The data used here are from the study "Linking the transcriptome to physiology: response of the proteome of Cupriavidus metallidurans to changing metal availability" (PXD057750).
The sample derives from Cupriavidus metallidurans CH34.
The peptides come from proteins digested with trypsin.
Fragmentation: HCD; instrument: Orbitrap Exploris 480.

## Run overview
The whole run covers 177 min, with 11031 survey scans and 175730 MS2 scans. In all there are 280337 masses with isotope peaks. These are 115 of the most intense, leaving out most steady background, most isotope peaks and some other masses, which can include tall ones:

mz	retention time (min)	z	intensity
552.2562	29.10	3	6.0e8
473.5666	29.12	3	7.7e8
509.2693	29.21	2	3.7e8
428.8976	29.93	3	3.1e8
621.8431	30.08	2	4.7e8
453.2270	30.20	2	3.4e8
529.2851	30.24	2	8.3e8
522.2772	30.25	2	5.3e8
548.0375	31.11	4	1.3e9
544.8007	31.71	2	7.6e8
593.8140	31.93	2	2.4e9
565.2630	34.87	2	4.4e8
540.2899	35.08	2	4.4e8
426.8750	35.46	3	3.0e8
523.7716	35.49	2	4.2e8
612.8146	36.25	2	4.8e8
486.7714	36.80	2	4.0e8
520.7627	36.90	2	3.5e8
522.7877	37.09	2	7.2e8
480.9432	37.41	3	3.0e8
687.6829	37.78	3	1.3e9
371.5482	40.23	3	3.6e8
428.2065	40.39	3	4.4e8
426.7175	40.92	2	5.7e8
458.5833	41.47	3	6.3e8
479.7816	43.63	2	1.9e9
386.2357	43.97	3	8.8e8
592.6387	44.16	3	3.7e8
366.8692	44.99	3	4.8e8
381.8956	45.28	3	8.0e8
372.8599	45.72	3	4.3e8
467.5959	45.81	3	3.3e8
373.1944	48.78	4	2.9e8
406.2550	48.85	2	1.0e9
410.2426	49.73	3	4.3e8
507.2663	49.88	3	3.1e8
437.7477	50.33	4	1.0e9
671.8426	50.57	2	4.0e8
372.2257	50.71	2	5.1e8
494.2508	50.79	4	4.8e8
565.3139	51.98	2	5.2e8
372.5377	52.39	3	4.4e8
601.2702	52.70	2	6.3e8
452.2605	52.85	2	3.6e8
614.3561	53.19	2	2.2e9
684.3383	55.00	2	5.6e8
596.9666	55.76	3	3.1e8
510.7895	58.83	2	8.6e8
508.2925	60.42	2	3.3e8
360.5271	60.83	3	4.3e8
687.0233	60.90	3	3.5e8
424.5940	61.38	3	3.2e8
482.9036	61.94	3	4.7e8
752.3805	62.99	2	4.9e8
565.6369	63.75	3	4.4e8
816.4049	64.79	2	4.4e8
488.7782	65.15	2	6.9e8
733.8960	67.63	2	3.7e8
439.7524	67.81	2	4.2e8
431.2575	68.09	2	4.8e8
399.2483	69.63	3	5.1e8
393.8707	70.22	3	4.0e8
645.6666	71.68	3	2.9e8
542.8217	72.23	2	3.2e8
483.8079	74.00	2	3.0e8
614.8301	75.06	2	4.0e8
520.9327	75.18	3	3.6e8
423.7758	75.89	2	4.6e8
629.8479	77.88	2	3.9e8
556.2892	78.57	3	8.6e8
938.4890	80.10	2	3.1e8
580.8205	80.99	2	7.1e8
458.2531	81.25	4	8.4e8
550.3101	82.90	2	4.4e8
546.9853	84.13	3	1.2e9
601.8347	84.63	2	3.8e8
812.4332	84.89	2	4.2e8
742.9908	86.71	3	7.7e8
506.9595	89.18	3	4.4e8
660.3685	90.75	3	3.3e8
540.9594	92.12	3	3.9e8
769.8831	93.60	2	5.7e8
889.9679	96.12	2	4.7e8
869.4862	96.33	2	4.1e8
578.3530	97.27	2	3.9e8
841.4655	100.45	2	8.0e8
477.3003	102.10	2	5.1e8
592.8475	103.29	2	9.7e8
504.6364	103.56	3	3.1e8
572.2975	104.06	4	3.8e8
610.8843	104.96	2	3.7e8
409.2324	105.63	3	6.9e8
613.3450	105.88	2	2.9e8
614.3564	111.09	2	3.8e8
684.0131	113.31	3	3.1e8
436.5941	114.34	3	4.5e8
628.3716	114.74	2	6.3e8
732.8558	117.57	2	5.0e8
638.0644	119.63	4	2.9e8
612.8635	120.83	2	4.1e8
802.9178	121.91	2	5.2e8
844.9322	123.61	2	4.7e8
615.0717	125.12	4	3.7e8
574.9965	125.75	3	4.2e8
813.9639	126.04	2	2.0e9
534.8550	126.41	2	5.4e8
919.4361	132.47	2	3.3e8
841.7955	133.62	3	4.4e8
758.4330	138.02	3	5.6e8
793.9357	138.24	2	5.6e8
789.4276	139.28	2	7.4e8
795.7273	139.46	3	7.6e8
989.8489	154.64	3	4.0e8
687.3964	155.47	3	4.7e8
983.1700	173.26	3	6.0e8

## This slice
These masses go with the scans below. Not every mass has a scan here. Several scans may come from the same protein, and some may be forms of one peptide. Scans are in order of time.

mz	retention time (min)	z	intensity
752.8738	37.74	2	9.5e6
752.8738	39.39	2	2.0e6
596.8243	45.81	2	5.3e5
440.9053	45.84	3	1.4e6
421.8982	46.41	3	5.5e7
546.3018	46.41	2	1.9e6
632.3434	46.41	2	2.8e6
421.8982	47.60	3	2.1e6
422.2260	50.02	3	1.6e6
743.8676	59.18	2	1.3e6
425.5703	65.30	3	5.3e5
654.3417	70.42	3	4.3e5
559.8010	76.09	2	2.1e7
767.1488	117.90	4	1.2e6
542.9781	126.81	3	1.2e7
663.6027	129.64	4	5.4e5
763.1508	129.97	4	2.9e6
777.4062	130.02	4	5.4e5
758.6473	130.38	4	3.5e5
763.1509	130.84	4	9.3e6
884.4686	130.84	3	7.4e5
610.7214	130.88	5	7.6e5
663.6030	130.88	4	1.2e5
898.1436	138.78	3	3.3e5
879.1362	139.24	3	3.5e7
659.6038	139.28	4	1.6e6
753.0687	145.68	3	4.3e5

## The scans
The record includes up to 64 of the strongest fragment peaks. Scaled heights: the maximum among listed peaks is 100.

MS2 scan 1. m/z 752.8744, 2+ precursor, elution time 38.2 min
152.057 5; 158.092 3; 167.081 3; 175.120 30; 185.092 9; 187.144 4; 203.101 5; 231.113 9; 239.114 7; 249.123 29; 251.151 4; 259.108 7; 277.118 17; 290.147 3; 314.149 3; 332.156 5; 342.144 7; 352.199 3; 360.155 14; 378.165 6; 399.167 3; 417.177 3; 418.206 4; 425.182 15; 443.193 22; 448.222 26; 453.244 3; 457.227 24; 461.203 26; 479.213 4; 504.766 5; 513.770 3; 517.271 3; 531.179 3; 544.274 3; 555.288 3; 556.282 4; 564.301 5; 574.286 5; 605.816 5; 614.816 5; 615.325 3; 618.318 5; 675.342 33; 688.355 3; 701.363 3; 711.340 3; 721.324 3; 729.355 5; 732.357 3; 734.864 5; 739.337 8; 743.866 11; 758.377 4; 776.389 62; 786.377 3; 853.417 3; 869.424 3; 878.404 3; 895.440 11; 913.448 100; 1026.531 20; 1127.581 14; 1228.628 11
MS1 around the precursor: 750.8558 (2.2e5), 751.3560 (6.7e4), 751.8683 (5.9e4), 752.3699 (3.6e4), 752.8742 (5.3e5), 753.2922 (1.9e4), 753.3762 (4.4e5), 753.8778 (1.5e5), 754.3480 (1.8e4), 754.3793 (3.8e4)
Top hit: EFTTIHTGTVQDR
ID confidence: near certain
Protein: Acyl-[acyl-carrier-protein]--UDP-N-acetylglucosamine O-acyltransferase (lpxA, Q1LNE6)
Marked peaks: {"y1-NH3": 158.092, "y1": 175.120, "TT-H2O internal": 185.092, "TT internal": 203.101, "HT internal": 239.114, "a2": 249.123, "IH internal": 251.151, "b2-H2O": 259.108, "b2": 277.118, "y2": 290.147, "TIH internal": 352.199, "b3-H2O": 360.155, "b3": 378.165, "y3": 418.206, "y8-H2O(2+)": 448.222, "TTIH internal": 453.244, "y8(2+)": 457.227, "b4-H2O": 461.203, "b4": 479.213, "y9-H2O(2+)": 504.766, "y9(2+)": 513.770, "y4": 517.271, "b10(2+)": 544.274, "y10-H2O(2+)": 555.288, "b5-H2O": 574.286, "y11-H2O(2+)": 605.816, "y11(2+)": 614.816, "y5": 618.318, "y6": 675.342, "y12(2+)": 688.355, "a6": 701.363, "b6-H2O": 711.340, "b6": 729.355, "parent-H2O(2+)": 743.866, "y7-H2O": 758.377, "y7": 776.389, "y8-H2O": 895.440, "y8": 913.448, "y9": 1026.531, "y10": 1127.581, "y11": 1228.628}

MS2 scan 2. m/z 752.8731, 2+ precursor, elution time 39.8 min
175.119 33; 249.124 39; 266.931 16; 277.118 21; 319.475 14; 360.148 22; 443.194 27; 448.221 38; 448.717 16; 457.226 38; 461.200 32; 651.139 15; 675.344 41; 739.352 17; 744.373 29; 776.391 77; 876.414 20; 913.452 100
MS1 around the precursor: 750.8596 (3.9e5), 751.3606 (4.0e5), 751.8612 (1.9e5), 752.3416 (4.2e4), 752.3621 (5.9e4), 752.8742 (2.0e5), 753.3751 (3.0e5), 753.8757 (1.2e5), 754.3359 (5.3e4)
Same precursor as scan 1, but 2 min later. Shared peaks include scan 1's b2, y1, y6, y7, y8 and y8(2+).
Top hit: EFTTIHTGTVQDR
ID confidence: very likely
Protein: Acyl-[acyl-carrier-protein]--UDP-N-acetylglucosamine O-acyltransferase (lpxA, Q1LNE6)
Marked peaks: {"y1": 175.119, "a2": 249.124, "b2": 277.118, "y8-H2O(2+)": 448.221, "y8-NH3(2+)": 448.717, "y8(2+)": 457.226, "b4-H2O": 461.200, "y6": 675.344, "y7": 776.391, "y8": 913.452}

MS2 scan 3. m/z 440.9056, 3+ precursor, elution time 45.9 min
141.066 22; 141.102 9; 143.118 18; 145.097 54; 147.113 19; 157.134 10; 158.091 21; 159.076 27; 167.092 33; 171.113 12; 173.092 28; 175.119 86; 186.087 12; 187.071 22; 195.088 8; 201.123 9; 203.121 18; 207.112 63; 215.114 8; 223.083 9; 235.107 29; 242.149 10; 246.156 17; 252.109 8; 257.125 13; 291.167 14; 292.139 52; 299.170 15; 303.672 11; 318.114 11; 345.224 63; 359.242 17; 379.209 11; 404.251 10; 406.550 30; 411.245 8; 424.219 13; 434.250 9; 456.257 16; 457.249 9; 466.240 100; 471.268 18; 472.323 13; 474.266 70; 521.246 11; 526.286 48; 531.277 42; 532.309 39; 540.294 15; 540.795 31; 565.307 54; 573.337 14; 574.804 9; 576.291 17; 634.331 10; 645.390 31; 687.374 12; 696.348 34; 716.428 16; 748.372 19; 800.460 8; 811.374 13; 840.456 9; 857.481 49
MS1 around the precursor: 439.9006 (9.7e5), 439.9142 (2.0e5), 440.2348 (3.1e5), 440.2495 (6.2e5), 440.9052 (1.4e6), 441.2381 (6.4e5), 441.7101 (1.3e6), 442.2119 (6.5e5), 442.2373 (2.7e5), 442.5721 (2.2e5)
Top hit: ATPH(cam)GINVEGLR
ID confidence: very likely
Protein: Acyl-[acyl-carrier-protein]--UDP-N-acetylglucosamine O-acyltransferase (lpxA, Q1LNE6)
Marked peaks: {"a2": 145.097, "y1-NH3": 158.091, "b2": 173.092, "y1": 175.119, "a3": 242.149, "y3": 345.224, "b8(2+)": 424.219, "y4-H2O": 456.257, "y4": 474.266, "b5": 521.246, "y9(2+)": 526.286, "y5": 573.337, "PH(cam)GIN internal": 576.291, "b6": 634.331, "y6": 687.374, "b7": 748.372, "y7": 800.460, "y8-NH3": 840.456, "y8": 857.481}

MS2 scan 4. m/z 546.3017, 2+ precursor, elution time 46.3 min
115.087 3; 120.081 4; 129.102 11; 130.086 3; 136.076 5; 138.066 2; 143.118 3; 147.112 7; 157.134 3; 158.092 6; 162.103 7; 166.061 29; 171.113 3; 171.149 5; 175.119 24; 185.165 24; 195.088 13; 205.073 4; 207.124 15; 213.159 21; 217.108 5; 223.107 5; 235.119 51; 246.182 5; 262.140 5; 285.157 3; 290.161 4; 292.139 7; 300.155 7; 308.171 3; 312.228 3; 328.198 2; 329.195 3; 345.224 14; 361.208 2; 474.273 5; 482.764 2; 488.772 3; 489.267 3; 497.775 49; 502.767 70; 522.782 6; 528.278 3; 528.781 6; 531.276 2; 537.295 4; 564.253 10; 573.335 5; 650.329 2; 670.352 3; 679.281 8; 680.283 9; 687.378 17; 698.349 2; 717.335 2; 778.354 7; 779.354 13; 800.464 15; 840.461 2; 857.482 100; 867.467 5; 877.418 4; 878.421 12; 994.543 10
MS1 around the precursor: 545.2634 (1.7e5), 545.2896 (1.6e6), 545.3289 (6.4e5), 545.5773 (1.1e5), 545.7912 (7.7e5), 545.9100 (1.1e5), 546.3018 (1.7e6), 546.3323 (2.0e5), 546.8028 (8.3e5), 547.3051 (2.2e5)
Compared with scan 3, the neutral mass is about 229.11 Da lighter. The peaks in common include scan 3's y1, y3, y5, y6, y7 and y8. Moved by the same mass: scan 3's b5 to 292.139 (b3 here).
Top hit: PHGINVEGLR
ID confidence: near certain
Protein: Acyl-[acyl-carrier-protein]--UDP-N-acetylglucosamine O-acyltransferase (lpxA, Q1LNE6)
Marked peaks: {"GI-CO internal": 143.118, "y1-NH3": 158.092, "GI internal": 171.113, "y1": 175.119, "HG internal": 195.088, "a2": 207.124, "b2-H2O": 217.108, "b2": 235.119, "GIN internal": 285.157, "b3": 292.139, "EGL internal": 300.155, "HGI internal": 308.171, "y3-NH3": 328.198, "y3": 345.224, "y9-H2O(2+)": 488.772, "y9(2+)": 497.775, "parent-H2O(2+)": 537.295, "y5": 573.335, "y6-NH3": 670.352, "y6": 687.378, "y7": 800.464, "y8-NH3": 840.461, "y8": 857.482, "y9": 994.543}

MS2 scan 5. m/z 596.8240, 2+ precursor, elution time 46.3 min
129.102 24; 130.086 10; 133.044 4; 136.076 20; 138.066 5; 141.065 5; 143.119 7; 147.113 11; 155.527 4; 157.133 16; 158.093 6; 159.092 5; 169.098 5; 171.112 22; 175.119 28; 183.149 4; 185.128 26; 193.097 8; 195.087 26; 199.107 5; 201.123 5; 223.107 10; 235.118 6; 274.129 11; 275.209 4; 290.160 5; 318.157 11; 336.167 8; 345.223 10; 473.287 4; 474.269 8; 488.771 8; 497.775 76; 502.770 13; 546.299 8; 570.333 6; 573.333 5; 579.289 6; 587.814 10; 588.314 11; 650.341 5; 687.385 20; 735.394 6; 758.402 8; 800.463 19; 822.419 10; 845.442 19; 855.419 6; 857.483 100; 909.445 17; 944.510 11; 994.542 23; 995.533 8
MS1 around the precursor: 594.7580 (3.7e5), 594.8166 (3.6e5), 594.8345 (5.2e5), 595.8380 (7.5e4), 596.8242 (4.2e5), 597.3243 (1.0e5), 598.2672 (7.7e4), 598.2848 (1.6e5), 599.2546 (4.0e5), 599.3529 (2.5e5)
Relative to scan 4, the neutral mass is about 101.04 Da heavier. Recurring here: scan 4's y1, y3, y5, y6, y7, y8, y9 and y9(2+). Shifted by that mass: scan 4's b2 to 336.167 (b3 here).
Top hit: TPHGINVEGLR
ID confidence: near certain
Protein: Acyl-[acyl-carrier-protein]--UDP-N-acetylglucosamine O-acyltransferase (lpxA, Q1LNE6)
Marked peaks: {"y1-NH3": 158.093, "a2": 171.112, "y1": 175.119, "HG internal": 195.087, "b2": 199.107, "PH internal": 235.118, "b3-H2O": 318.157, "b3": 336.167, "y3": 345.223, "y4": 474.269, "y9-H2O(2+)": 488.771, "y9(2+)": 497.775, "y10(2+)": 546.299, "y5": 573.333, "parent-H2O(2+)": 587.814, "parent-NH3(2+)": 588.314, "y6": 687.385, "y7": 800.463, "y8": 857.483, "y9": 994.542}

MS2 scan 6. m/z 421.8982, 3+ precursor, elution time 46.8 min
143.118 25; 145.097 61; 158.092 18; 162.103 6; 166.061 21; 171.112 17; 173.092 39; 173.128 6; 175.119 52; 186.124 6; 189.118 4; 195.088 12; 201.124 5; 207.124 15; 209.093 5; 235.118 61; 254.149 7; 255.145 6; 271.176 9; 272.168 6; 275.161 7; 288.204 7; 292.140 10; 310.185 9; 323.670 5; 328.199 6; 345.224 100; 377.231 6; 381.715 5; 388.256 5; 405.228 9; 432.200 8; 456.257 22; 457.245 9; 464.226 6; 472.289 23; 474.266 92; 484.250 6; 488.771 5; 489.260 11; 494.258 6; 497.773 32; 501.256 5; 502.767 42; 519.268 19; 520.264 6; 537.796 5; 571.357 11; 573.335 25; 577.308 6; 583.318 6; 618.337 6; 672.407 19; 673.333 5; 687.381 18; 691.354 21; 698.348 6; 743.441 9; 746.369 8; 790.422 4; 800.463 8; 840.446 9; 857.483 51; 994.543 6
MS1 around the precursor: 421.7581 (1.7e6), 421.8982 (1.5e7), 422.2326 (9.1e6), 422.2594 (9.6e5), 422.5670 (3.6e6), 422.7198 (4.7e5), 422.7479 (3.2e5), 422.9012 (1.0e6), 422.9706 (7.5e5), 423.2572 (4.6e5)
Compared with scan 3, the neutral mass is about 57.02 Da lighter. Recurring here: scan 3's b2, y1, y3, y4, y5, y6, y7 and y8. Shifted by that mass, divided by the ion's charge: scan 3's b5 to 464.226, b6 to 577.308, b7 to 691.354, y9(2+) to 497.773.
Top hit: ATPHGINVEGLR
ID confidence: near certain
Protein: Acyl-[acyl-carrier-protein]--UDP-N-acetylglucosamine O-acyltransferase (lpxA, Q1LNE6)
Marked peaks: {"a2": 145.097, "y1-NH3": 158.092, "b2": 173.092, "y1": 175.119, "HG internal": 195.088, "PH-CO internal": 207.124, "PH internal": 235.118, "y2-NH3": 271.176, "y2": 288.204, "PHG internal": 292.140, "y3-NH3": 328.199, "y3": 345.224, "y4-H2O": 456.257, "y4-NH3": 457.245, "b5": 464.226, "y4": 474.266, "y9-H2O(2+)": 488.771, "y9-NH3(2+)": 489.260, "y9(2+)": 497.773, "PHGIN internal": 519.268, "y5": 573.335, "b6": 577.308, "PHGINV internal": 618.337, "b7-H2O": 673.333, "y6": 687.381, "b7": 691.354, "b8": 790.422, "y7": 800.463, "y8": 857.483, "y9": 994.543}
Probable second peptide in the scan: VATVSLPR, charge 2, m/z 421.76; its peaks: b2 171.112, y4 472.289, y5 571.357, y6 672.407, y7 743.441

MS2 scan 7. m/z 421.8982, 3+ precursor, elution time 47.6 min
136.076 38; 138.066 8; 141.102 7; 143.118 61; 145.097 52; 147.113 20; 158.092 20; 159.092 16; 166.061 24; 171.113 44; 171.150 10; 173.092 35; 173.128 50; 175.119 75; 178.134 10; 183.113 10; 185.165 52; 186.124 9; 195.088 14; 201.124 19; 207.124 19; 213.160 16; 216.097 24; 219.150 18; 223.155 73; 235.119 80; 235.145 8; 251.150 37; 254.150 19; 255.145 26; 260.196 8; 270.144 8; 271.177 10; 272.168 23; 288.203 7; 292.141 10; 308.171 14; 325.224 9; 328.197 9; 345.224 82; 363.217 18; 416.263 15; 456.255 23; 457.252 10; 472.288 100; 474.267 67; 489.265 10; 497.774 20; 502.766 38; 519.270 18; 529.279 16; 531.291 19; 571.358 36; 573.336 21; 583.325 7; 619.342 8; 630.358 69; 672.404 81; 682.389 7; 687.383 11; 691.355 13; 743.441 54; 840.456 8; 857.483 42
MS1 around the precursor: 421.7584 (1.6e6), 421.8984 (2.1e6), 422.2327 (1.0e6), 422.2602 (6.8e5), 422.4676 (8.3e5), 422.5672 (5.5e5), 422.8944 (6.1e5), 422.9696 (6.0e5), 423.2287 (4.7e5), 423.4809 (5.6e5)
Same precursor as scan 6. The peaks in common include scan 6's y1, y2, y3, y4, y5, y6, y8 and y9(2+).
Top hit: ATPHGINVEGLR
ID confidence: near certain
Protein: Acyl-[acyl-carrier-protein]--UDP-N-acetylglucosamine O-acyltransferase (lpxA, Q1LNE6)
Marked peaks: {"a2": 145.097, "y1-NH3": 158.092, "b2": 173.092, "y1": 175.119, "b3": 270.144, "y2-NH3": 271.177, "y2": 288.203, "PHG internal": 292.141, "HGI internal": 308.171, "y3-NH3": 328.197, "y3": 345.224, "y4-H2O": 456.255, "y4": 474.267, "y9-NH3(2+)": 489.265, "y9(2+)": 497.774, "PHGIN internal": 519.270, "y5": 573.336, "y6": 687.383, "b7": 691.355, "y8-NH3": 840.456, "y8": 857.483}
Probable second peptide in the scan: VATVSLPR, charge 2, m/z 421.76; its peaks: b2 171.113, y4 472.288, y5 571.358, y6 672.404, y7 743.441

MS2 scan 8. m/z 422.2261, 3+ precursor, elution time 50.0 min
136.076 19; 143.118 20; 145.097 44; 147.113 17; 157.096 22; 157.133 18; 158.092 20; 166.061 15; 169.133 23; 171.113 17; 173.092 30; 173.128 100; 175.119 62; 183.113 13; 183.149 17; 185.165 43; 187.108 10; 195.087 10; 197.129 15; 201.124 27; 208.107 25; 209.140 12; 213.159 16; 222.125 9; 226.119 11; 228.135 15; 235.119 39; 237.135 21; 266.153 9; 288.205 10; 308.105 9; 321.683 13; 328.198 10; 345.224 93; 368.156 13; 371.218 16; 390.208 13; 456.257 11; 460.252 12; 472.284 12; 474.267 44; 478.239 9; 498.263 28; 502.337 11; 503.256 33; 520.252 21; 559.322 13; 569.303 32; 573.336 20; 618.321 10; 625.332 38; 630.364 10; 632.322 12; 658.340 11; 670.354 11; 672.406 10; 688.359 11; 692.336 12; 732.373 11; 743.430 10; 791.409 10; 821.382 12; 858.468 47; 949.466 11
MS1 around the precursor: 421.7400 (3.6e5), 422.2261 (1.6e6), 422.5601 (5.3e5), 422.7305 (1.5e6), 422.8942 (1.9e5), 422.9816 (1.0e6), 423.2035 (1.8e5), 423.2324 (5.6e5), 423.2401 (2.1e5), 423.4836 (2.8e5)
Relative to scan 6, the neutral mass is about 0.98 Da heavier. Recurring here: scan 6's b2, y1, y2, y3, y4 and y5. Shifted by that mass, divided by the ion's charge: that scan's b7 to 692.336, b8 to 791.409, y6 to 688.359, y8 to 858.468, y9(2+) to 498.263.
Top hit: ATPHGIN(deam)VEGLR
ID confidence: near certain
Protein: Acyl-[acyl-carrier-protein]--UDP-N-acetylglucosamine O-acyltransferase (lpxA, Q1LNE6)
Marked peaks: {"a2": 145.097, "y1-NH3": 158.092, "b2": 173.092, "y1": 175.119, "y2": 288.205, "y3-NH3": 328.198, "y3": 345.224, "y4-H2O": 456.257, "y4": 474.267, "y9(2+)": 498.263, "PHGIN(deam) internal": 520.252, "y5": 573.336, "y6-H2O": 670.354, "y6": 688.359, "b7": 692.336, "b8": 791.409, "y8": 858.468}

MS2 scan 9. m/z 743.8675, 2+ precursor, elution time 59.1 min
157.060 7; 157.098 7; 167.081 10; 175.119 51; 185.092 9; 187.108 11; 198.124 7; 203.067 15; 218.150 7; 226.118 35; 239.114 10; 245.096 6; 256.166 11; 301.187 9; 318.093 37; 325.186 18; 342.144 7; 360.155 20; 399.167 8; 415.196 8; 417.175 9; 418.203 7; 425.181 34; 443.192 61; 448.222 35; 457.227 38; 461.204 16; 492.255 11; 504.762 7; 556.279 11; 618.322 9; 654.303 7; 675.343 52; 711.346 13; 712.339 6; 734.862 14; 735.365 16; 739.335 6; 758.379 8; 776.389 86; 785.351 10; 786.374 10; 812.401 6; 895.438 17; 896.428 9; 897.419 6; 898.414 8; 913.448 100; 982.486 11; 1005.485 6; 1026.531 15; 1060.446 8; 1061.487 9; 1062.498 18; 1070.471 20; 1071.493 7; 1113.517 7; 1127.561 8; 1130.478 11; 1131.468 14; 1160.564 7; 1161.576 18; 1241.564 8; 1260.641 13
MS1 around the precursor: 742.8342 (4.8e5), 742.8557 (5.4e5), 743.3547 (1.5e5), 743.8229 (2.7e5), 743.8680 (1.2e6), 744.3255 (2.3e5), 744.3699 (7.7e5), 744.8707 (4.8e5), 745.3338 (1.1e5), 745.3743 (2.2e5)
Relative to scan 2, this peptide measures about 18.01 Da lighter. The peaks in common include scan 2's y1, y6, y7, y8 and y8(2+).
Top hit: (pyro)-EFTTIHTGTVQDR
ID confidence: likely
Protein: Acyl-[acyl-carrier-protein]--UDP-N-acetylglucosamine O-acyltransferase (lpxA, Q1LNE6), if the peptide is right
Marked peaks: {"y1": 175.119, "HT internal": 239.114, "b3-H2O": 342.144, "b3": 360.155, "y3": 418.203, "b4-H2O": 443.192, "y8-H2O(2+)": 448.222, "y8(2+)": 457.227, "b4": 461.204, "y9-H2O(2+)": 504.762, "b5-H2O": 556.279, "y5": 618.322, "y6": 675.343, "b6": 711.346, "parent-H2O(2+)": 734.862, "parent-H2O(2+) M+1": 735.365, "y7-H2O": 758.379, "y7": 776.389, "b7": 812.401, "y8-H2O": 895.438, "y8-NH3": 896.428, "y8": 913.448, "y9": 1026.531}

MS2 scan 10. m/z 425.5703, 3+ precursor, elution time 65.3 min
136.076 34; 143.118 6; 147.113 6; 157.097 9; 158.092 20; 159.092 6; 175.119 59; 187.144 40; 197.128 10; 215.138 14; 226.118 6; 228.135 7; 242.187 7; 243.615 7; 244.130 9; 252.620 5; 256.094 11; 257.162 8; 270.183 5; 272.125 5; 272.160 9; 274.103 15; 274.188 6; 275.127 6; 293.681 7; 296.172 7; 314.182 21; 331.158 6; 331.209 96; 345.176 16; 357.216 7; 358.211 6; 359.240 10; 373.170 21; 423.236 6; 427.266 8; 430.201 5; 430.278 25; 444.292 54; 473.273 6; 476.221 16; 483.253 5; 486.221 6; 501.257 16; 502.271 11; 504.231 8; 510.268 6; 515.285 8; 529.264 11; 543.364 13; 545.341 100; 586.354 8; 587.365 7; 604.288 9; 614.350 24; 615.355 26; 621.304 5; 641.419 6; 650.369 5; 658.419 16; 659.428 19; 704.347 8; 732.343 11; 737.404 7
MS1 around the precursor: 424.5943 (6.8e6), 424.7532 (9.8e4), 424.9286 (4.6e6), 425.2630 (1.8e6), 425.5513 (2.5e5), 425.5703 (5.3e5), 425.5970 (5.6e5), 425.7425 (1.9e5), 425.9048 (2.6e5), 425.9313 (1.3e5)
Top hit: RGFDAGQIAALR
ID confidence: near certain
Protein: Acyl-[acyl-carrier-protein]--UDP-N-acetylglucosamine O-acyltransferase (lpxA, Q1LNE6)
Marked peaks: {"y1-NH3": 158.092, "y1": 175.119, "y3": 359.240, "y4": 430.278, "b4": 476.221, "y5": 543.364, "b6": 604.288, "a7": 704.347, "b7": 732.343}
Probable second peptide in the scan: IKDTGVITLGVR, charge 3, m/z 424.59; its peaks: b2 242.187, y2 274.188, y3 331.209, b3 357.216, y4 444.292, b5 515.285, y5 545.341, b6 614.350

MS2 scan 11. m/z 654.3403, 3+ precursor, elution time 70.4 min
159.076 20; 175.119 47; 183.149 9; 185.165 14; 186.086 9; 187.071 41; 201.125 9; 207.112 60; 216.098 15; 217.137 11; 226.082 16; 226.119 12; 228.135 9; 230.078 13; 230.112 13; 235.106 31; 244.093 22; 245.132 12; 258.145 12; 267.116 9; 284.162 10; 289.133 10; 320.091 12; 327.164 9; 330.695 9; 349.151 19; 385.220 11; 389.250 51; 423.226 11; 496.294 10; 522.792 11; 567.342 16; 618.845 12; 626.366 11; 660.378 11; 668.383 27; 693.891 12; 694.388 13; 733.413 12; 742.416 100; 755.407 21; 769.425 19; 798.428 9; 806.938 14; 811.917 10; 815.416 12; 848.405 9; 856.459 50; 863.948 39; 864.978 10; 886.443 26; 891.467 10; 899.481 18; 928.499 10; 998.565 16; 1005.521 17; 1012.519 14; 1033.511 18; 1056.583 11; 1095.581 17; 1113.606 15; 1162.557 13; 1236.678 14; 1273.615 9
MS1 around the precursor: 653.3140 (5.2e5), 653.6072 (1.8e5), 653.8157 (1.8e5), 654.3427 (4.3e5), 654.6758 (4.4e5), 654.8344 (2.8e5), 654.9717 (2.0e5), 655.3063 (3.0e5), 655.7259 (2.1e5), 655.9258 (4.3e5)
Top hit: YANEPTQLVIGDRN(deam)TIR
ID confidence: very likely
Protein: Acyl-[acyl-carrier-protein]--UDP-N-acetylglucosamine O-acyltransferase (lpxA, Q1LNE6)
Marked peaks: {"y1": 175.119, "AN internal": 186.086, "a2": 207.112, "NE-CO internal": 216.098, "NE-H2O internal": 226.082, "TQ internal": 230.112, "b2": 235.106, "NE internal": 244.093, "PTQ internal": 327.164, "y5(2+)": 330.695, "b3": 349.151, "y3": 389.250, "y9(2+)": 522.792, "y5": 660.378, "y12(2+)": 693.891, "y12(2+) M+1": 694.388, "y13-H2O(2+)": 733.413, "y13(2+)": 742.416, "y14-NH3(2+)": 798.428, "y14(2+)": 806.938, "y7-NH3": 815.416, "y15(2+)": 863.948, "y16(2+)": 899.481, "y8-NH3": 928.499}

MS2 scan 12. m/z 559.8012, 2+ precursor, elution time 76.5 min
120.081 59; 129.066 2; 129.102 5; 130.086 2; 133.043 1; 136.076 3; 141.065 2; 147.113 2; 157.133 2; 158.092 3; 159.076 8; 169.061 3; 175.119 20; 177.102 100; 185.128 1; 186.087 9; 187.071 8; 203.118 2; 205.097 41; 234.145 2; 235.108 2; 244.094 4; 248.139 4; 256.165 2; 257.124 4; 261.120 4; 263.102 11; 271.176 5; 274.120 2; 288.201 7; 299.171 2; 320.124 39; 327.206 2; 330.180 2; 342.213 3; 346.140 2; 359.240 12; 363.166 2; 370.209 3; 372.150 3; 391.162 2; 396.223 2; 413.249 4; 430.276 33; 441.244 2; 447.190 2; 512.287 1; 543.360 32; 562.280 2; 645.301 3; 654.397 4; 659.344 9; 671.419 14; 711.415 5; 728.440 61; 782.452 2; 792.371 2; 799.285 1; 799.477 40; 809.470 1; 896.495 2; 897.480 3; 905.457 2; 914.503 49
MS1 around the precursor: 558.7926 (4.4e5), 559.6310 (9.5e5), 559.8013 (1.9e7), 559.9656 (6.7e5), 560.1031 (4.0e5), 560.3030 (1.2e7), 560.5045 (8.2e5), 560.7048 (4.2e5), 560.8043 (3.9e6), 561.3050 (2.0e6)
Relative to scan 10, this peptide measures about 156.10 Da lighter. Recurring here: scan 10's y1, y3, y4 and y5. Shifted by that mass: scan 10's b4 to 320.124 (b3 here).
Top hit: GFDAGQIAALR
ID confidence: near certain
Protein: Acyl-[acyl-carrier-protein]--UDP-N-acetylglucosamine O-acyltransferase (lpxA, Q1LNE6)
Marked peaks: {"imm. F": 120.081, "AG internal": 129.066, "IA-CO internal": 157.133, "y1-NH3": 158.092, "DA-CO internal": 159.076, "y1": 175.119, "a2": 177.102, "IA internal": 185.128, "GQ internal": 186.087, "DA internal": 187.071, "b2": 205.097, "FD-CO internal": 235.108, "DAG internal": 244.094, "IAA internal": 256.165, "AGQ internal": 257.124, "FD internal": 263.102, "y2-NH3": 271.176, "y2": 288.201, "GQI internal": 299.171, "b3": 320.124, "y3-NH3": 342.213, "y3": 359.240, "a4": 363.166, "AGQI internal": 370.209, "DAGQ internal": 372.150, "b4": 391.162, "y4-NH3": 413.249, "y4": 430.276, "y5": 543.360, "y6-NH3": 654.397, "y6": 671.419, "y7-NH3": 711.415, "y7": 728.440, "y8-NH3": 782.452, "y8": 799.477, "y9-H2O": 896.495, "y9-NH3": 897.480, "y9": 914.503}

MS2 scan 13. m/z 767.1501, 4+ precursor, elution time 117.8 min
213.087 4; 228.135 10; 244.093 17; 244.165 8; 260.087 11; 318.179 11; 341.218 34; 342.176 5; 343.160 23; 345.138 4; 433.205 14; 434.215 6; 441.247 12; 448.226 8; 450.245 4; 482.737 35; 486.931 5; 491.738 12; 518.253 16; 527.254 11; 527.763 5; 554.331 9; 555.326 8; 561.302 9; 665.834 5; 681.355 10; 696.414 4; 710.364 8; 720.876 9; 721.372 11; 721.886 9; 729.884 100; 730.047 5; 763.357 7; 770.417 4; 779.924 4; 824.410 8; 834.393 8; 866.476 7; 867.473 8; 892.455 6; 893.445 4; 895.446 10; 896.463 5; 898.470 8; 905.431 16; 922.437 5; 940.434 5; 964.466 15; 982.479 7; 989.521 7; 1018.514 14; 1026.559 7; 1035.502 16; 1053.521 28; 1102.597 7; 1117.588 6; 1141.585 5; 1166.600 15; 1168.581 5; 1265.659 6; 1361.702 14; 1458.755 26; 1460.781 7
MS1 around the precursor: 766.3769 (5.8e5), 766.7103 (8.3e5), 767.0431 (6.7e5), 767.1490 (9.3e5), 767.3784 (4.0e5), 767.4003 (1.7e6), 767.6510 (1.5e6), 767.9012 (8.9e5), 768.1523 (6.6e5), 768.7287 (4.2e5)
Top hit: IGAHAM(ox)LGGASALVQDVPPFVIAASDKN(deam)GNK
ID confidence: very likely
Protein: Acyl-[acyl-carrier-protein]--UDP-N-acetylglucosamine O-acyltransferase (lpxA, Q1LNE6)
Marked peaks: {"VQ internal": 228.135, "QD internal": 244.093, "y3": 318.179, "LVQ internal": 341.218, "VQD internal": 343.160, "AASD internal": 345.138, "y4": 433.205, "VPPF internal": 441.247, "b10(2+)": 448.226, "b5": 450.245, "b11-H2O(2+)": 482.737, "y14(3+)": 486.931, "b11(2+)": 491.738, "b12-H2O(2+)": 518.253, "b12(2+)": 527.254, "PPFVI internal": 554.331, "y5": 561.302, "y13(2+)": 681.355, "b7": 710.364, "y14-H2O(2+)": 720.876, "y14-NH3(2+)": 721.372, "y14(2+)": 729.884, "y7": 763.357, "y15-H2O(2+)": 770.417, "b9": 824.410, "y8": 834.393, "b19-H2O(2+)": 892.455, "b10": 895.446, "y27(3+)": 896.463, "y9": 905.431, "b11-H2O": 964.466, "b11": 982.479, "b12-CH4SO": 989.521, "y10": 1018.514, "b12-H2O": 1035.502, "b12": 1053.521, "b13-CH4SO": 1102.597, "y11": 1117.588, "y23-NH3(2+)": 1141.585, "b13": 1166.600, "b14": 1265.659, "y13": 1361.702, "y14": 1458.755}

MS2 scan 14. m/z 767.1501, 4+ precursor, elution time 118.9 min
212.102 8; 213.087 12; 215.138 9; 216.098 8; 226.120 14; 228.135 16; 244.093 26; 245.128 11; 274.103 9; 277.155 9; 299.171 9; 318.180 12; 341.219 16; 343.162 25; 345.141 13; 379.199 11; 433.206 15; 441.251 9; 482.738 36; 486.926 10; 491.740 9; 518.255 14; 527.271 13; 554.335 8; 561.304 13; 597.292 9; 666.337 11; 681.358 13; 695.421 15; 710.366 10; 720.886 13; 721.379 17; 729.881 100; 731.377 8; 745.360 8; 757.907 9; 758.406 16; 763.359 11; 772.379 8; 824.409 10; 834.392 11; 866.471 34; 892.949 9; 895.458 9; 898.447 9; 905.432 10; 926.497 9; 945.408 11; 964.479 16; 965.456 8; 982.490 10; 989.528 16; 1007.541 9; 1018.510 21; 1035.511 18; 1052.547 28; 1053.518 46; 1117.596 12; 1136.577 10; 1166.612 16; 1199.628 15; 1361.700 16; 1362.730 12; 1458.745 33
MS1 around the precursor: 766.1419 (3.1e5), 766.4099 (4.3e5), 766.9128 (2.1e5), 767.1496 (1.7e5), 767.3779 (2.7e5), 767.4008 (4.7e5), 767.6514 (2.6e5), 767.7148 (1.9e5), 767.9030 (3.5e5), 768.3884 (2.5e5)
The same precursor as scan 13. Shared peaks include that scan's y9, y10, y11, y13, y13(2+), y14, y14(2+) and y14(3+).
Top hit: IGAHAM(ox)LGGASALVQDVPPFVIAASDKN(deam)GNK
ID confidence: very likely
Protein: Acyl-[acyl-carrier-protein]--UDP-N-acetylglucosamine O-acyltransferase (lpxA, Q1LNE6)
Marked peaks: {"GAS internal": 216.098, "VQ internal": 228.135, "QD internal": 244.093, "PF internal": 245.128, "ASD internal": 274.103, "LGGA internal": 299.171, "y3": 318.180, "LVQ internal": 341.219, "VQD internal": 343.162, "AASD internal": 345.141, "y4": 433.206, "VPPF internal": 441.251, "b11-H2O(2+)": 482.738, "y14(3+)": 486.926, "b11(2+)": 491.740, "b12-H2O(2+)": 518.255, "b12(2+)": 527.271, "PPFVI internal": 554.335, "y5": 561.304, "b6": 597.292, "y13(2+)": 681.358, "b7": 710.366, "y14-H2O(2+)": 720.886, "y14-NH3(2+)": 721.379, "y14(2+)": 729.881, "y7-H2O": 745.360, "y7": 763.359, "b9": 824.409, "y8": 834.392, "b19-NH3(2+)": 892.949, "b10": 895.458, "y9": 905.432, "b11-H2O": 964.479, "b11": 982.490, "y10": 1018.510, "b12-H2O": 1035.511, "b12": 1053.518, "y11": 1117.596, "b13": 1166.612, "y13": 1361.700, "y14": 1458.745}

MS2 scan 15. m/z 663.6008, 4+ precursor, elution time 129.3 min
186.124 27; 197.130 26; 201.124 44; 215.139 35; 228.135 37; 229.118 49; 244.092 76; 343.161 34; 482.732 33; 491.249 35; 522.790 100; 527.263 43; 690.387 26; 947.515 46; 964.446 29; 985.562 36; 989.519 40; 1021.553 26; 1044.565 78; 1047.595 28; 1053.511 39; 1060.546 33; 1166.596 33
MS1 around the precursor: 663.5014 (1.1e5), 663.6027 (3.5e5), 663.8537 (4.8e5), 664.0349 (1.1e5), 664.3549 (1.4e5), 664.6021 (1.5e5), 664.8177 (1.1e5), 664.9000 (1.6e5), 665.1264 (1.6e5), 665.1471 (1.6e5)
Relative to scan 13, the neutral mass is about 414.20 Da lighter. The peaks in common include that scan's b12, b12(2+) and b13. Moved by the same mass, divided by the ion's charge: that scan's y13 to 947.515 (y9 here), y14 to 1044.565 (y10 here), y14(2+) to 522.790 (y10(2+) here).
Top hit: IGAHAM(ox)LGGASALVQDVPPFVIAASDK
ID confidence: toss-up
Protein: Acyl-[acyl-carrier-protein]--UDP-N-acetylglucosamine O-acyltransferase (lpxA, Q1LNE6), if the peptide is right
Marked peaks: {"VP internal": 197.130, "VQ internal": 228.135, "QD internal": 244.092, "VQD internal": 343.161, "b11-H2O(2+)": 482.732, "y5": 491.249, "y10(2+)": 522.790, "b12(2+)": 527.263, "y9": 947.515, "b12-CH4SO": 989.519, "y10": 1044.565, "b12": 1053.511, "b13": 1166.596}

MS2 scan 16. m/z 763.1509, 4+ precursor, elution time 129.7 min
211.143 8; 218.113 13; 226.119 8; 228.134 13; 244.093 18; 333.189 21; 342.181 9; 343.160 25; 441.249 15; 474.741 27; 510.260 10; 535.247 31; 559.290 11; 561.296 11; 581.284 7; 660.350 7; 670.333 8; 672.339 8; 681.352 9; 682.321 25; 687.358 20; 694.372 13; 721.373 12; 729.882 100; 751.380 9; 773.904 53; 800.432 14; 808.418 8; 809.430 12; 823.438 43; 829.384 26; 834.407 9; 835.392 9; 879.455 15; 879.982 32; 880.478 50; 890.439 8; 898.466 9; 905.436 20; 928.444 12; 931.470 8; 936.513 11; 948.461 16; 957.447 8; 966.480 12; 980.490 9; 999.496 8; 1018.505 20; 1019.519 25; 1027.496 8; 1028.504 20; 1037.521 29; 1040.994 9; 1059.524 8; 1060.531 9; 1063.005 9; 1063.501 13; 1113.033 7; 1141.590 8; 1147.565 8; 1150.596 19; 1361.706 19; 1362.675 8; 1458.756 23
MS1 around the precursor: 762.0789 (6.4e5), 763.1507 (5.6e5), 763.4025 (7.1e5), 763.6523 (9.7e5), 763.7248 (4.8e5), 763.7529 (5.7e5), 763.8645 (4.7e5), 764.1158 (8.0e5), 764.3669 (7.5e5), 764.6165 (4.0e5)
Against scan 13, the neutral mass is about 16.00 Da lighter. The peaks in common include scan 13's y5, y8, y9, y10, y13, y13(2+), y14 and y14(2+). Moved by the same mass: that scan's b7 to 694.372, b9 to 808.418, b10 to 879.455, b11 to 966.480, b12 to 1037.521.
Top hit: IGAHAMLGGASALVQDVPPFVIAASDKN(deam)GNK
ID confidence: likely
Could also be: IGAHAMLGGASALVQDVPPFVIAASDKNGN(deam)K - long shot
Protein: Acyl-[acyl-carrier-protein]--UDP-N-acetylglucosamine O-acyltransferase (lpxA, Q1LNE6)
Marked peaks, taking the likeliest candidate: {"VQ internal": 228.134, "QD internal": 244.093, "PPF internal": 342.181, "VQD internal": 343.160, "VPPF internal": 441.249, "b11-H2O(2+)": 474.741, "b12-H2O(2+)": 510.260, "y11(2+)": 559.290, "y5": 561.296, "b6": 581.284, "y13-H2O(2+)": 672.339, "y13(2+)": 681.352, "b7": 694.372, "y14-NH3(2+)": 721.373, "y14(2+)": 729.882, "b8": 751.380, "b9": 808.418, "y8": 834.407, "b10": 879.455, "y9": 905.436, "b11-H2O": 948.461, "b11": 966.480, "y10": 1018.505, "b12-H2O": 1019.519, "b12": 1037.521, "y23-NH3(2+)": 1141.590, "b13": 1150.596, "y13": 1361.706, "y14": 1458.756}

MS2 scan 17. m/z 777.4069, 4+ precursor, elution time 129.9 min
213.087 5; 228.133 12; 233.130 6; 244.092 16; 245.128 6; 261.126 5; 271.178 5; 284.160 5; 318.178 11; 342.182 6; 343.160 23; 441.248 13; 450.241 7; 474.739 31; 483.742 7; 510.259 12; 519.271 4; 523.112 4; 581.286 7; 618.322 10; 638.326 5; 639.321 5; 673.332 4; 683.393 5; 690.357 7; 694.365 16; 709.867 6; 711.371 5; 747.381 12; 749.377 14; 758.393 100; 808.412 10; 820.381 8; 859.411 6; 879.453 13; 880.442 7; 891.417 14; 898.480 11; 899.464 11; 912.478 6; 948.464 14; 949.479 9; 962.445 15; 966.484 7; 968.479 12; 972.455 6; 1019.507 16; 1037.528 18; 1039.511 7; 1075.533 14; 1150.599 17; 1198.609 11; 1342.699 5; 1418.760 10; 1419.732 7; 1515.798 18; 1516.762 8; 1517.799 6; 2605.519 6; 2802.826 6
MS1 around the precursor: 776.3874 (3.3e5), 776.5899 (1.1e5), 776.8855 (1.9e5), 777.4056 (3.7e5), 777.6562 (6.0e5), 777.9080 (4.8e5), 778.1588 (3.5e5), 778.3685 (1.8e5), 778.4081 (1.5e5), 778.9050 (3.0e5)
Top hit: IGAHAMLGGASALVQDVPPFVIAASDK(cm)NGNK
ID confidence: likely
Protein: Acyl-[acyl-carrier-protein]--UDP-N-acetylglucosamine O-acyltransferase (lpxA, Q1LNE6), if the peptide is right
Marked peaks: {"VQ internal": 228.133, "QD internal": 244.092, "PF internal": 245.128, "y3": 318.178, "PPF internal": 342.182, "VQD internal": 343.160, "VPPF internal": 441.248, "b5": 450.241, "b11-H2O(2+)": 474.739, "b11(2+)": 483.742, "b12-H2O(2+)": 510.259, "b12(2+)": 519.271, "b6": 581.286, "y5": 618.322, "b7": 694.365, "y13(2+)": 709.867, "y14-H2O(2+)": 749.377, "y14(2+)": 758.393, "b9": 808.412, "y7": 820.381, "b10": 879.453, "y8": 891.417, "b11-H2O": 948.464, "b29(3+)": 949.479, "y9": 962.445, "b11": 966.484, "b12-H2O": 1019.507, "b12": 1037.528, "y10": 1075.533, "b13": 1150.599, "y24-NH3(2+)": 1198.609, "y14": 1515.798}

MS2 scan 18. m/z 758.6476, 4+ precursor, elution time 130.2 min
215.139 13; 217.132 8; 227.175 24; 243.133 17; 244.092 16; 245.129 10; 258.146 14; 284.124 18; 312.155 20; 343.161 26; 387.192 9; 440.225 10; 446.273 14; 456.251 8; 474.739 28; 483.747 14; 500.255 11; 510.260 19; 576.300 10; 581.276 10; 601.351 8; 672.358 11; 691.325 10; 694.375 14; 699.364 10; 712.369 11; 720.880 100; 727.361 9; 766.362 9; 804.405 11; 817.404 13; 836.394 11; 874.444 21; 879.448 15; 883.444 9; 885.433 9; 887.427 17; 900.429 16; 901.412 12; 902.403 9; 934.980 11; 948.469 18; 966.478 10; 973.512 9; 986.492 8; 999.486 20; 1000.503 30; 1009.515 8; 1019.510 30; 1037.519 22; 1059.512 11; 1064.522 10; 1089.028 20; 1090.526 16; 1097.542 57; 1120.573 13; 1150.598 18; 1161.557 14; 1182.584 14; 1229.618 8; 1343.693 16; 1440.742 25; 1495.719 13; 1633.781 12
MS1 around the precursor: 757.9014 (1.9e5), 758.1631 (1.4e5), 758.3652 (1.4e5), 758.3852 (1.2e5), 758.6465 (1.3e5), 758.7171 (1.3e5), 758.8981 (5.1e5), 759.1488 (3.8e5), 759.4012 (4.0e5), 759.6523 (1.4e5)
Top hit: IGAHAMLGGASALVQDVPPFVIAASDKNGN(-nh3)K
ID confidence: long shot
Could also be: IGAHAMLGGASALVQDVPPFVIAASDKN(-nh3)GNK - long shot
Protein: Acyl-[acyl-carrier-protein]--UDP-N-acetylglucosamine O-acyltransferase (lpxA, Q1LNE6), if the peptide is right
Marked peaks, taking the likeliest candidate: {"PF-CO internal": 217.132, "QD internal": 244.092, "PF internal": 245.129, "y3-NH3": 284.124, "DVP internal": 312.155, "VQD internal": 343.161, "b10(2+)": 440.225, "b11-H2O(2+)": 474.739, "b11(2+)": 483.747, "b12-H2O(2+)": 510.260, "b6": 581.276, "y13(2+)": 672.358, "b7": 694.375, "y14-NH3(2+)": 712.369, "y14(2+)": 720.880, "b10": 879.448, "y17-NH3(2+)": 883.444, "y9": 887.427, "b11-H2O": 948.469, "b11": 966.478, "y30(3+)": 973.512, "y10": 1000.503, "b12-H2O": 1019.510, "b12": 1037.519, "b13": 1150.598, "y12-NH3": 1229.618, "y13": 1343.693, "y14": 1440.742}

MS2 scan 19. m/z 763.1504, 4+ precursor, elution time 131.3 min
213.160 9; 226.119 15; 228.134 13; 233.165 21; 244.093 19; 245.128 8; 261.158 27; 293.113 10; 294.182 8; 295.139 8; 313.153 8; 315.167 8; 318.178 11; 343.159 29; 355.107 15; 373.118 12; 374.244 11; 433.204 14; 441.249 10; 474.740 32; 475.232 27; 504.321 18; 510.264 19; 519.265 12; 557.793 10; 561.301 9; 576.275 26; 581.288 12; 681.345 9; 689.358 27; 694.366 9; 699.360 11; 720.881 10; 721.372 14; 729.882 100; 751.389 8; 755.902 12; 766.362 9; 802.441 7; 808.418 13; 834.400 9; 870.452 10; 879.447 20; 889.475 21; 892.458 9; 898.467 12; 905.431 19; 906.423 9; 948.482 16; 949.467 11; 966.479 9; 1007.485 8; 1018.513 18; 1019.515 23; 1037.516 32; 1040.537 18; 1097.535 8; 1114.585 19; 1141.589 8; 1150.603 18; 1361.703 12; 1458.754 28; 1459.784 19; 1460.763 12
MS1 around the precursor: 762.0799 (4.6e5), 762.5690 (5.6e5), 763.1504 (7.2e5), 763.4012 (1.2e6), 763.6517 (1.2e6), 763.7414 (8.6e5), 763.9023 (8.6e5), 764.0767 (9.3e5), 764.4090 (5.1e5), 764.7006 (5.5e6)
Compared with scan 13, the neutral mass is about 16.00 Da lighter. The peaks in common include that scan's y5, y8, y9, y10, y13, y13(2+), y14 and y14(2+). Shifted by that mass: that scan's b7 to 694.366, b9 to 808.418, b10 to 879.447, b11 to 966.479, b12 to 1037.516.
Top hit: IGAHAMLGGASALVQDVPPFVIAASDKN(deam)GNK
ID confidence: very likely
Protein: Acyl-[acyl-carrier-protein]--UDP-N-acetylglucosamine O-acyltransferase (lpxA, Q1LNE6)
Marked peaks: {"LV internal": 213.160, "VQ internal": 228.134, "QD internal": 244.093, "PF internal": 245.128, "y2": 261.158, "VPP internal": 294.182, "y3": 318.178, "VQD internal": 343.159, "y4": 433.204, "VPPF internal": 441.249, "b11-H2O(2+)": 474.740, "b12-H2O(2+)": 510.264, "b12(2+)": 519.265, "y5": 561.301, "b6": 581.288, "y13(2+)": 681.345, "b15(2+)": 689.358, "b7": 694.366, "y14-H2O(2+)": 720.881, "y14-NH3(2+)": 721.372, "y14(2+)": 729.882, "b8": 751.389, "b9": 808.418, "y8": 834.400, "b10": 879.447, "y17-NH3(2+)": 892.458, "y9": 905.431, "b11-H2O": 948.482, "b11": 966.479, "y10": 1018.513, "b12-H2O": 1019.515, "b12": 1037.516, "y23-NH3(2+)": 1141.589, "b13": 1150.603, "y13": 1361.703, "y14": 1458.754}

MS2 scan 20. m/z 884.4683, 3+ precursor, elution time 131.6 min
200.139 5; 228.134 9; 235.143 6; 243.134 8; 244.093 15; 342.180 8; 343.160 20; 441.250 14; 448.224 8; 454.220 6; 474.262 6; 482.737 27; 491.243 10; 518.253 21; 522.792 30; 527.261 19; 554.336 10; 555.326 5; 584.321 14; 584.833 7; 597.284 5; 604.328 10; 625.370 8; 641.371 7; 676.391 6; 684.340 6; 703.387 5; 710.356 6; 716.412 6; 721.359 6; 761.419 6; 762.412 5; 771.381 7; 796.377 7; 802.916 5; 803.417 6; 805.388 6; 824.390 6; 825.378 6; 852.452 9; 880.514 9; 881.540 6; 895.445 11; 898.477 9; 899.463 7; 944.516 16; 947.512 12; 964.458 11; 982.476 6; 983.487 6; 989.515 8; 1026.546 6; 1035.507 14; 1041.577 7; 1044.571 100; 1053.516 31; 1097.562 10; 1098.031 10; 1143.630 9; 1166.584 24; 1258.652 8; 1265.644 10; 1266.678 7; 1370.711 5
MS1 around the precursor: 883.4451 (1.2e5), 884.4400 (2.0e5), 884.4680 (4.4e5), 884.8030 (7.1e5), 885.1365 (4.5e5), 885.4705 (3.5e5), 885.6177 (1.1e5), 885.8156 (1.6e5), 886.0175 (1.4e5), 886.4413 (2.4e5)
Against scan 13, this peptide measures about 414.19 Da lighter. Shared peaks include scan 13's b7, b10, b10(2+), b11, b12, b12(2+), b13 and b14. Moved by the same mass, divided by the ion's charge: that scan's y9 to 491.243 (y5 here), y10 to 604.328 (y6 here), y11 to 703.387 (y7 here), y13 to 947.512 (y9 here), y13(2+) to 474.262 (y9(2+) here).
Top hit: IGAHAM(ox)LGGASALVQDVPPFVIAASDK
ID confidence: near certain
Protein: Acyl-[acyl-carrier-protein]--UDP-N-acetylglucosamine O-acyltransferase (lpxA, Q1LNE6)
Marked peaks: {"VQ-CO internal": 200.139, "VQ internal": 228.134, "QD internal": 244.093, "PPF internal": 342.180, "VQD internal": 343.160, "VPPF internal": 441.250, "b10(2+)": 448.224, "y9(2+)": 474.262, "b11-H2O(2+)": 482.737, "y5": 491.243, "b12-H2O(2+)": 518.253, "y10(2+)": 522.792, "b12(2+)": 527.261, "b6": 597.284, "y6": 604.328, "PPFVIA internal": 625.370, "y7": 703.387, "b7": 710.356, "b10": 895.445, "y9": 947.512, "b11-H2O": 964.458, "b11": 982.476, "b11 M+1": 983.487, "b12-CH4SO": 989.515, "y10-H2O": 1026.546, "b12-H2O": 1035.507, "y10": 1044.571, "b12": 1053.516, "y11": 1143.630, "b13": 1166.584, "y12": 1258.652, "b14": 1265.644}

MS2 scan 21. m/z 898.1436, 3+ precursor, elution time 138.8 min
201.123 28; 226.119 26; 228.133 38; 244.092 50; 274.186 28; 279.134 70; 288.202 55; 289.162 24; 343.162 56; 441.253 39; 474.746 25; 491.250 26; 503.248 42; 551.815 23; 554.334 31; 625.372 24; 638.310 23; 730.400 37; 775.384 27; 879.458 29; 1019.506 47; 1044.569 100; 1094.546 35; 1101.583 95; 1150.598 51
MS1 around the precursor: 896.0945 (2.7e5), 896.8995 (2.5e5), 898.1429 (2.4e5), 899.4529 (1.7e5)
Top hit: no reliable match

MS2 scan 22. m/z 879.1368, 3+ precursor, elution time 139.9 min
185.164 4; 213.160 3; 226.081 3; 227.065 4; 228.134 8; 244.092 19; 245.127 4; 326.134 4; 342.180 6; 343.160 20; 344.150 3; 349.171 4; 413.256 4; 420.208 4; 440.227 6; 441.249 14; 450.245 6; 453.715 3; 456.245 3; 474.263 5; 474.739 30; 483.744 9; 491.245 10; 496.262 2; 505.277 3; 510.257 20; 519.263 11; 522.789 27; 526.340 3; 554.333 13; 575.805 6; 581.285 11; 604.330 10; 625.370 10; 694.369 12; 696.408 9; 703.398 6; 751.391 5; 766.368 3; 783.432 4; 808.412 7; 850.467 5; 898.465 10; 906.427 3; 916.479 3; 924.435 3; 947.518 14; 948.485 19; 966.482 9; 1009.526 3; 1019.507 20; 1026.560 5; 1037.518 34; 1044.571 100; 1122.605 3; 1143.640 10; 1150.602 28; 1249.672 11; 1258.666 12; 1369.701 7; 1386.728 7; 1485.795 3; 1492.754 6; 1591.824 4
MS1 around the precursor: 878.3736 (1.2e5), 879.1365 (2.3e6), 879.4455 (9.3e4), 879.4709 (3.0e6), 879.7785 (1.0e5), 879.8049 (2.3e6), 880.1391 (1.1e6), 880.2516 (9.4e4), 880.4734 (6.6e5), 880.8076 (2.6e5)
Relative to scan 20, this peptide measures about 15.99 Da lighter. Shared peaks include scan 20's y6, y7, y9, y9(2+), y10, y10(2+), y11 and y12. Shifted by that mass, divided by the ion's charge: that scan's b6 to 581.285, b7 to 694.369, b10(2+) to 440.227, b11 to 966.482, b12 to 1037.518.
Top hit: IGAHAMLGGASALVQDVPPFVIAASDK
ID confidence: near certain
Protein: Acyl-[acyl-carrier-protein]--UDP-N-acetylglucosamine O-acyltransferase (lpxA, Q1LNE6)
Marked peaks: {"LV-CO internal": 185.164, "LV internal": 213.160, "VQ internal": 228.134, "QD internal": 244.092, "PF internal": 245.127, "PPF internal": 342.180, "VQD internal": 343.160, "y3": 349.171, "y4": 420.208, "b10(2+)": 440.227, "VPPF internal": 441.249, "b5": 450.245, "LVQD internal": 456.245, "y9(2+)": 474.263, "b11-H2O(2+)": 474.739, "b11(2+)": 483.744, "y5": 491.245, "b12-H2O(2+)": 510.257, "b12(2+)": 519.263, "y10(2+)": 522.789, "PPFVI internal": 554.333, "b13(2+)": 575.805, "b6": 581.285, "y6": 604.330, "PPFVIA internal": 625.370, "b7": 694.369, "y7": 703.398, "b8": 751.391, "b9": 808.412, "y8": 850.467, "y9": 947.518, "b11": 966.482, "a12": 1009.526, "b12-H2O": 1019.507, "y10-H2O": 1026.560, "b12": 1037.518, "y10": 1044.571, "a13": 1122.605, "y11": 1143.640, "b13": 1150.602, "b14": 1249.672, "y12": 1258.666, "y13-NH3": 1369.701, "y13": 1386.728, "y14": 1485.795, "b16": 1492.754, "b17": 1591.824}

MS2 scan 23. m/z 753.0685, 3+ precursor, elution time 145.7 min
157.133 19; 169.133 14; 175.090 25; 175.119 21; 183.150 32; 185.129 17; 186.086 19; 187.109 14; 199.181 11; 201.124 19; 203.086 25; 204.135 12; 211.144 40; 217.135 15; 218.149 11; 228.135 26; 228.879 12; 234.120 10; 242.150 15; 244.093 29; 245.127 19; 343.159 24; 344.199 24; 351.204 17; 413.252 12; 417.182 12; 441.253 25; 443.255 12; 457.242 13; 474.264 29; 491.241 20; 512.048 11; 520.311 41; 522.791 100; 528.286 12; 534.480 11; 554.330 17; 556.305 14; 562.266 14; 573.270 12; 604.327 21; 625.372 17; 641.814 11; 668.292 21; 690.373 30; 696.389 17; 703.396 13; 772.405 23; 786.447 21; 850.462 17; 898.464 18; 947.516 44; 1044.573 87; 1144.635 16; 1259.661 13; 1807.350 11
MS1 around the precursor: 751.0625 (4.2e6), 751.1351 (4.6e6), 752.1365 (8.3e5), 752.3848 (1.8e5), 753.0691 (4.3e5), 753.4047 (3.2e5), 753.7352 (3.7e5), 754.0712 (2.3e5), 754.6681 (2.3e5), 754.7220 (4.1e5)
Relative to scan 22, the neutral mass is about 378.20 Da lighter. Recurring here: that scan's y5, y6, y7, y8, y9, y9(2+), y10 and y10(2+). Shifted by that mass: that scan's b6 to 203.086 (b2 here), b13 to 772.405 (b9 here).
Top hit: AMLGGASALVQDVPPFVIAASDK
ID confidence: very likely
Protein: Acyl-[acyl-carrier-protein]--UDP-N-acetylglucosamine O-acyltransferase (lpxA, Q1LNE6)
Marked peaks: {"y3(2+)": 175.090, "GGA internal": 186.086, "b2": 203.086, "LGG internal": 228.135, "VQD internal": 343.159, "PFV internal": 344.199, "VPPF internal": 441.253, "y9(2+)": 474.264, "y5": 491.241, "y10(2+)": 522.791, "PPFVI internal": 554.330, "y6": 604.327, "PPFVIA internal": 625.372, "y7": 703.396, "b9": 772.405, "y8": 850.462, "y9": 947.516, "y10": 1044.573}

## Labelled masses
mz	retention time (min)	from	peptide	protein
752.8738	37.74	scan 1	EFTTIHTGTVQDR	lpxA
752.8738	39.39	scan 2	EFTTIHTGTVQDR	lpxA
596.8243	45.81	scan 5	TPHGINVEGLR	lpxA
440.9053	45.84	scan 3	ATPH(cam)GINVEGLR	lpxA
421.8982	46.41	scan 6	ATPHGINVEGLR	lpxA
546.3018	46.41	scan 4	PHGINVEGLR	lpxA
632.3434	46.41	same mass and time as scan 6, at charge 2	ATPHGINVEGLR	lpxA
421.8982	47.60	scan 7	ATPHGINVEGLR	lpxA
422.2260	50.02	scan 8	ATPHGIN(deam)VEGLR	lpxA
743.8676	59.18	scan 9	(pyro)-EFTTIHTGTVQDR (uncertain)	lpxA, if the peptide is right
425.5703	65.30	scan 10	RGFDAGQIAALR	lpxA
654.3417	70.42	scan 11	YANEPTQLVIGDRN(deam)TIR	lpxA
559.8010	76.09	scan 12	GFDAGQIAALR	lpxA
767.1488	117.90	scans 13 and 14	IGAHAM(ox)LGGASALVQDVPPFVIAASDKN(deam)GNK	lpxA
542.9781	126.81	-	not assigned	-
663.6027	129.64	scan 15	IGAHAM(ox)LGGASALVQDVPPFVIAASDK (uncertain)	lpxA, if the peptide is right
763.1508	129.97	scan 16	IGAHAMLGGASALVQDVPPFVIAASDKN(deam)GNK (site uncertain)	lpxA
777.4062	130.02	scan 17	IGAHAMLGGASALVQDVPPFVIAASDK(cm)NGNK (uncertain)	lpxA, if the peptide is right
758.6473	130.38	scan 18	IGAHAMLGGASALVQDVPPFVIAASDKNGN(-nh3)K (only a guess)	lpxA, if the peptide is right
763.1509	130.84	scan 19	IGAHAMLGGASALVQDVPPFVIAASDKN(deam)GNK	lpxA
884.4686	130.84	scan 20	IGAHAM(ox)LGGASALVQDVPPFVIAASDK	lpxA
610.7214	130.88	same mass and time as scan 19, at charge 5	IGAHAMLGGASALVQDVPPFVIAASDKN(deam)GNK	lpxA
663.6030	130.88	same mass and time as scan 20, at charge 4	IGAHAM(ox)LGGASALVQDVPPFVIAASDK	lpxA
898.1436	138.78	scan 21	not assigned	-
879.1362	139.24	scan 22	IGAHAMLGGASALVQDVPPFVIAASDK	lpxA
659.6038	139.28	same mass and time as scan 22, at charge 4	IGAHAMLGGASALVQDVPPFVIAASDK	lpxA
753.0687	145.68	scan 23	AMLGGASALVQDVPPFVIAASDK	lpxA

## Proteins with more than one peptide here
- Scans 1, 2, 3, 4, 5, 6, 7, 8, 10, 11, 12, 13, 14, 16, 19, 20, 22 and 23: 10 peptides of Acyl-[acyl-carrier-protein]--UDP-N-acetylglucosamine O-acyltransferase (lpxA, Q1LNE6). These scans cover residues 73-102, 161-203 and 205-216 of its 267 residues. Scans 9, 15, 17 and 18 may belong here too.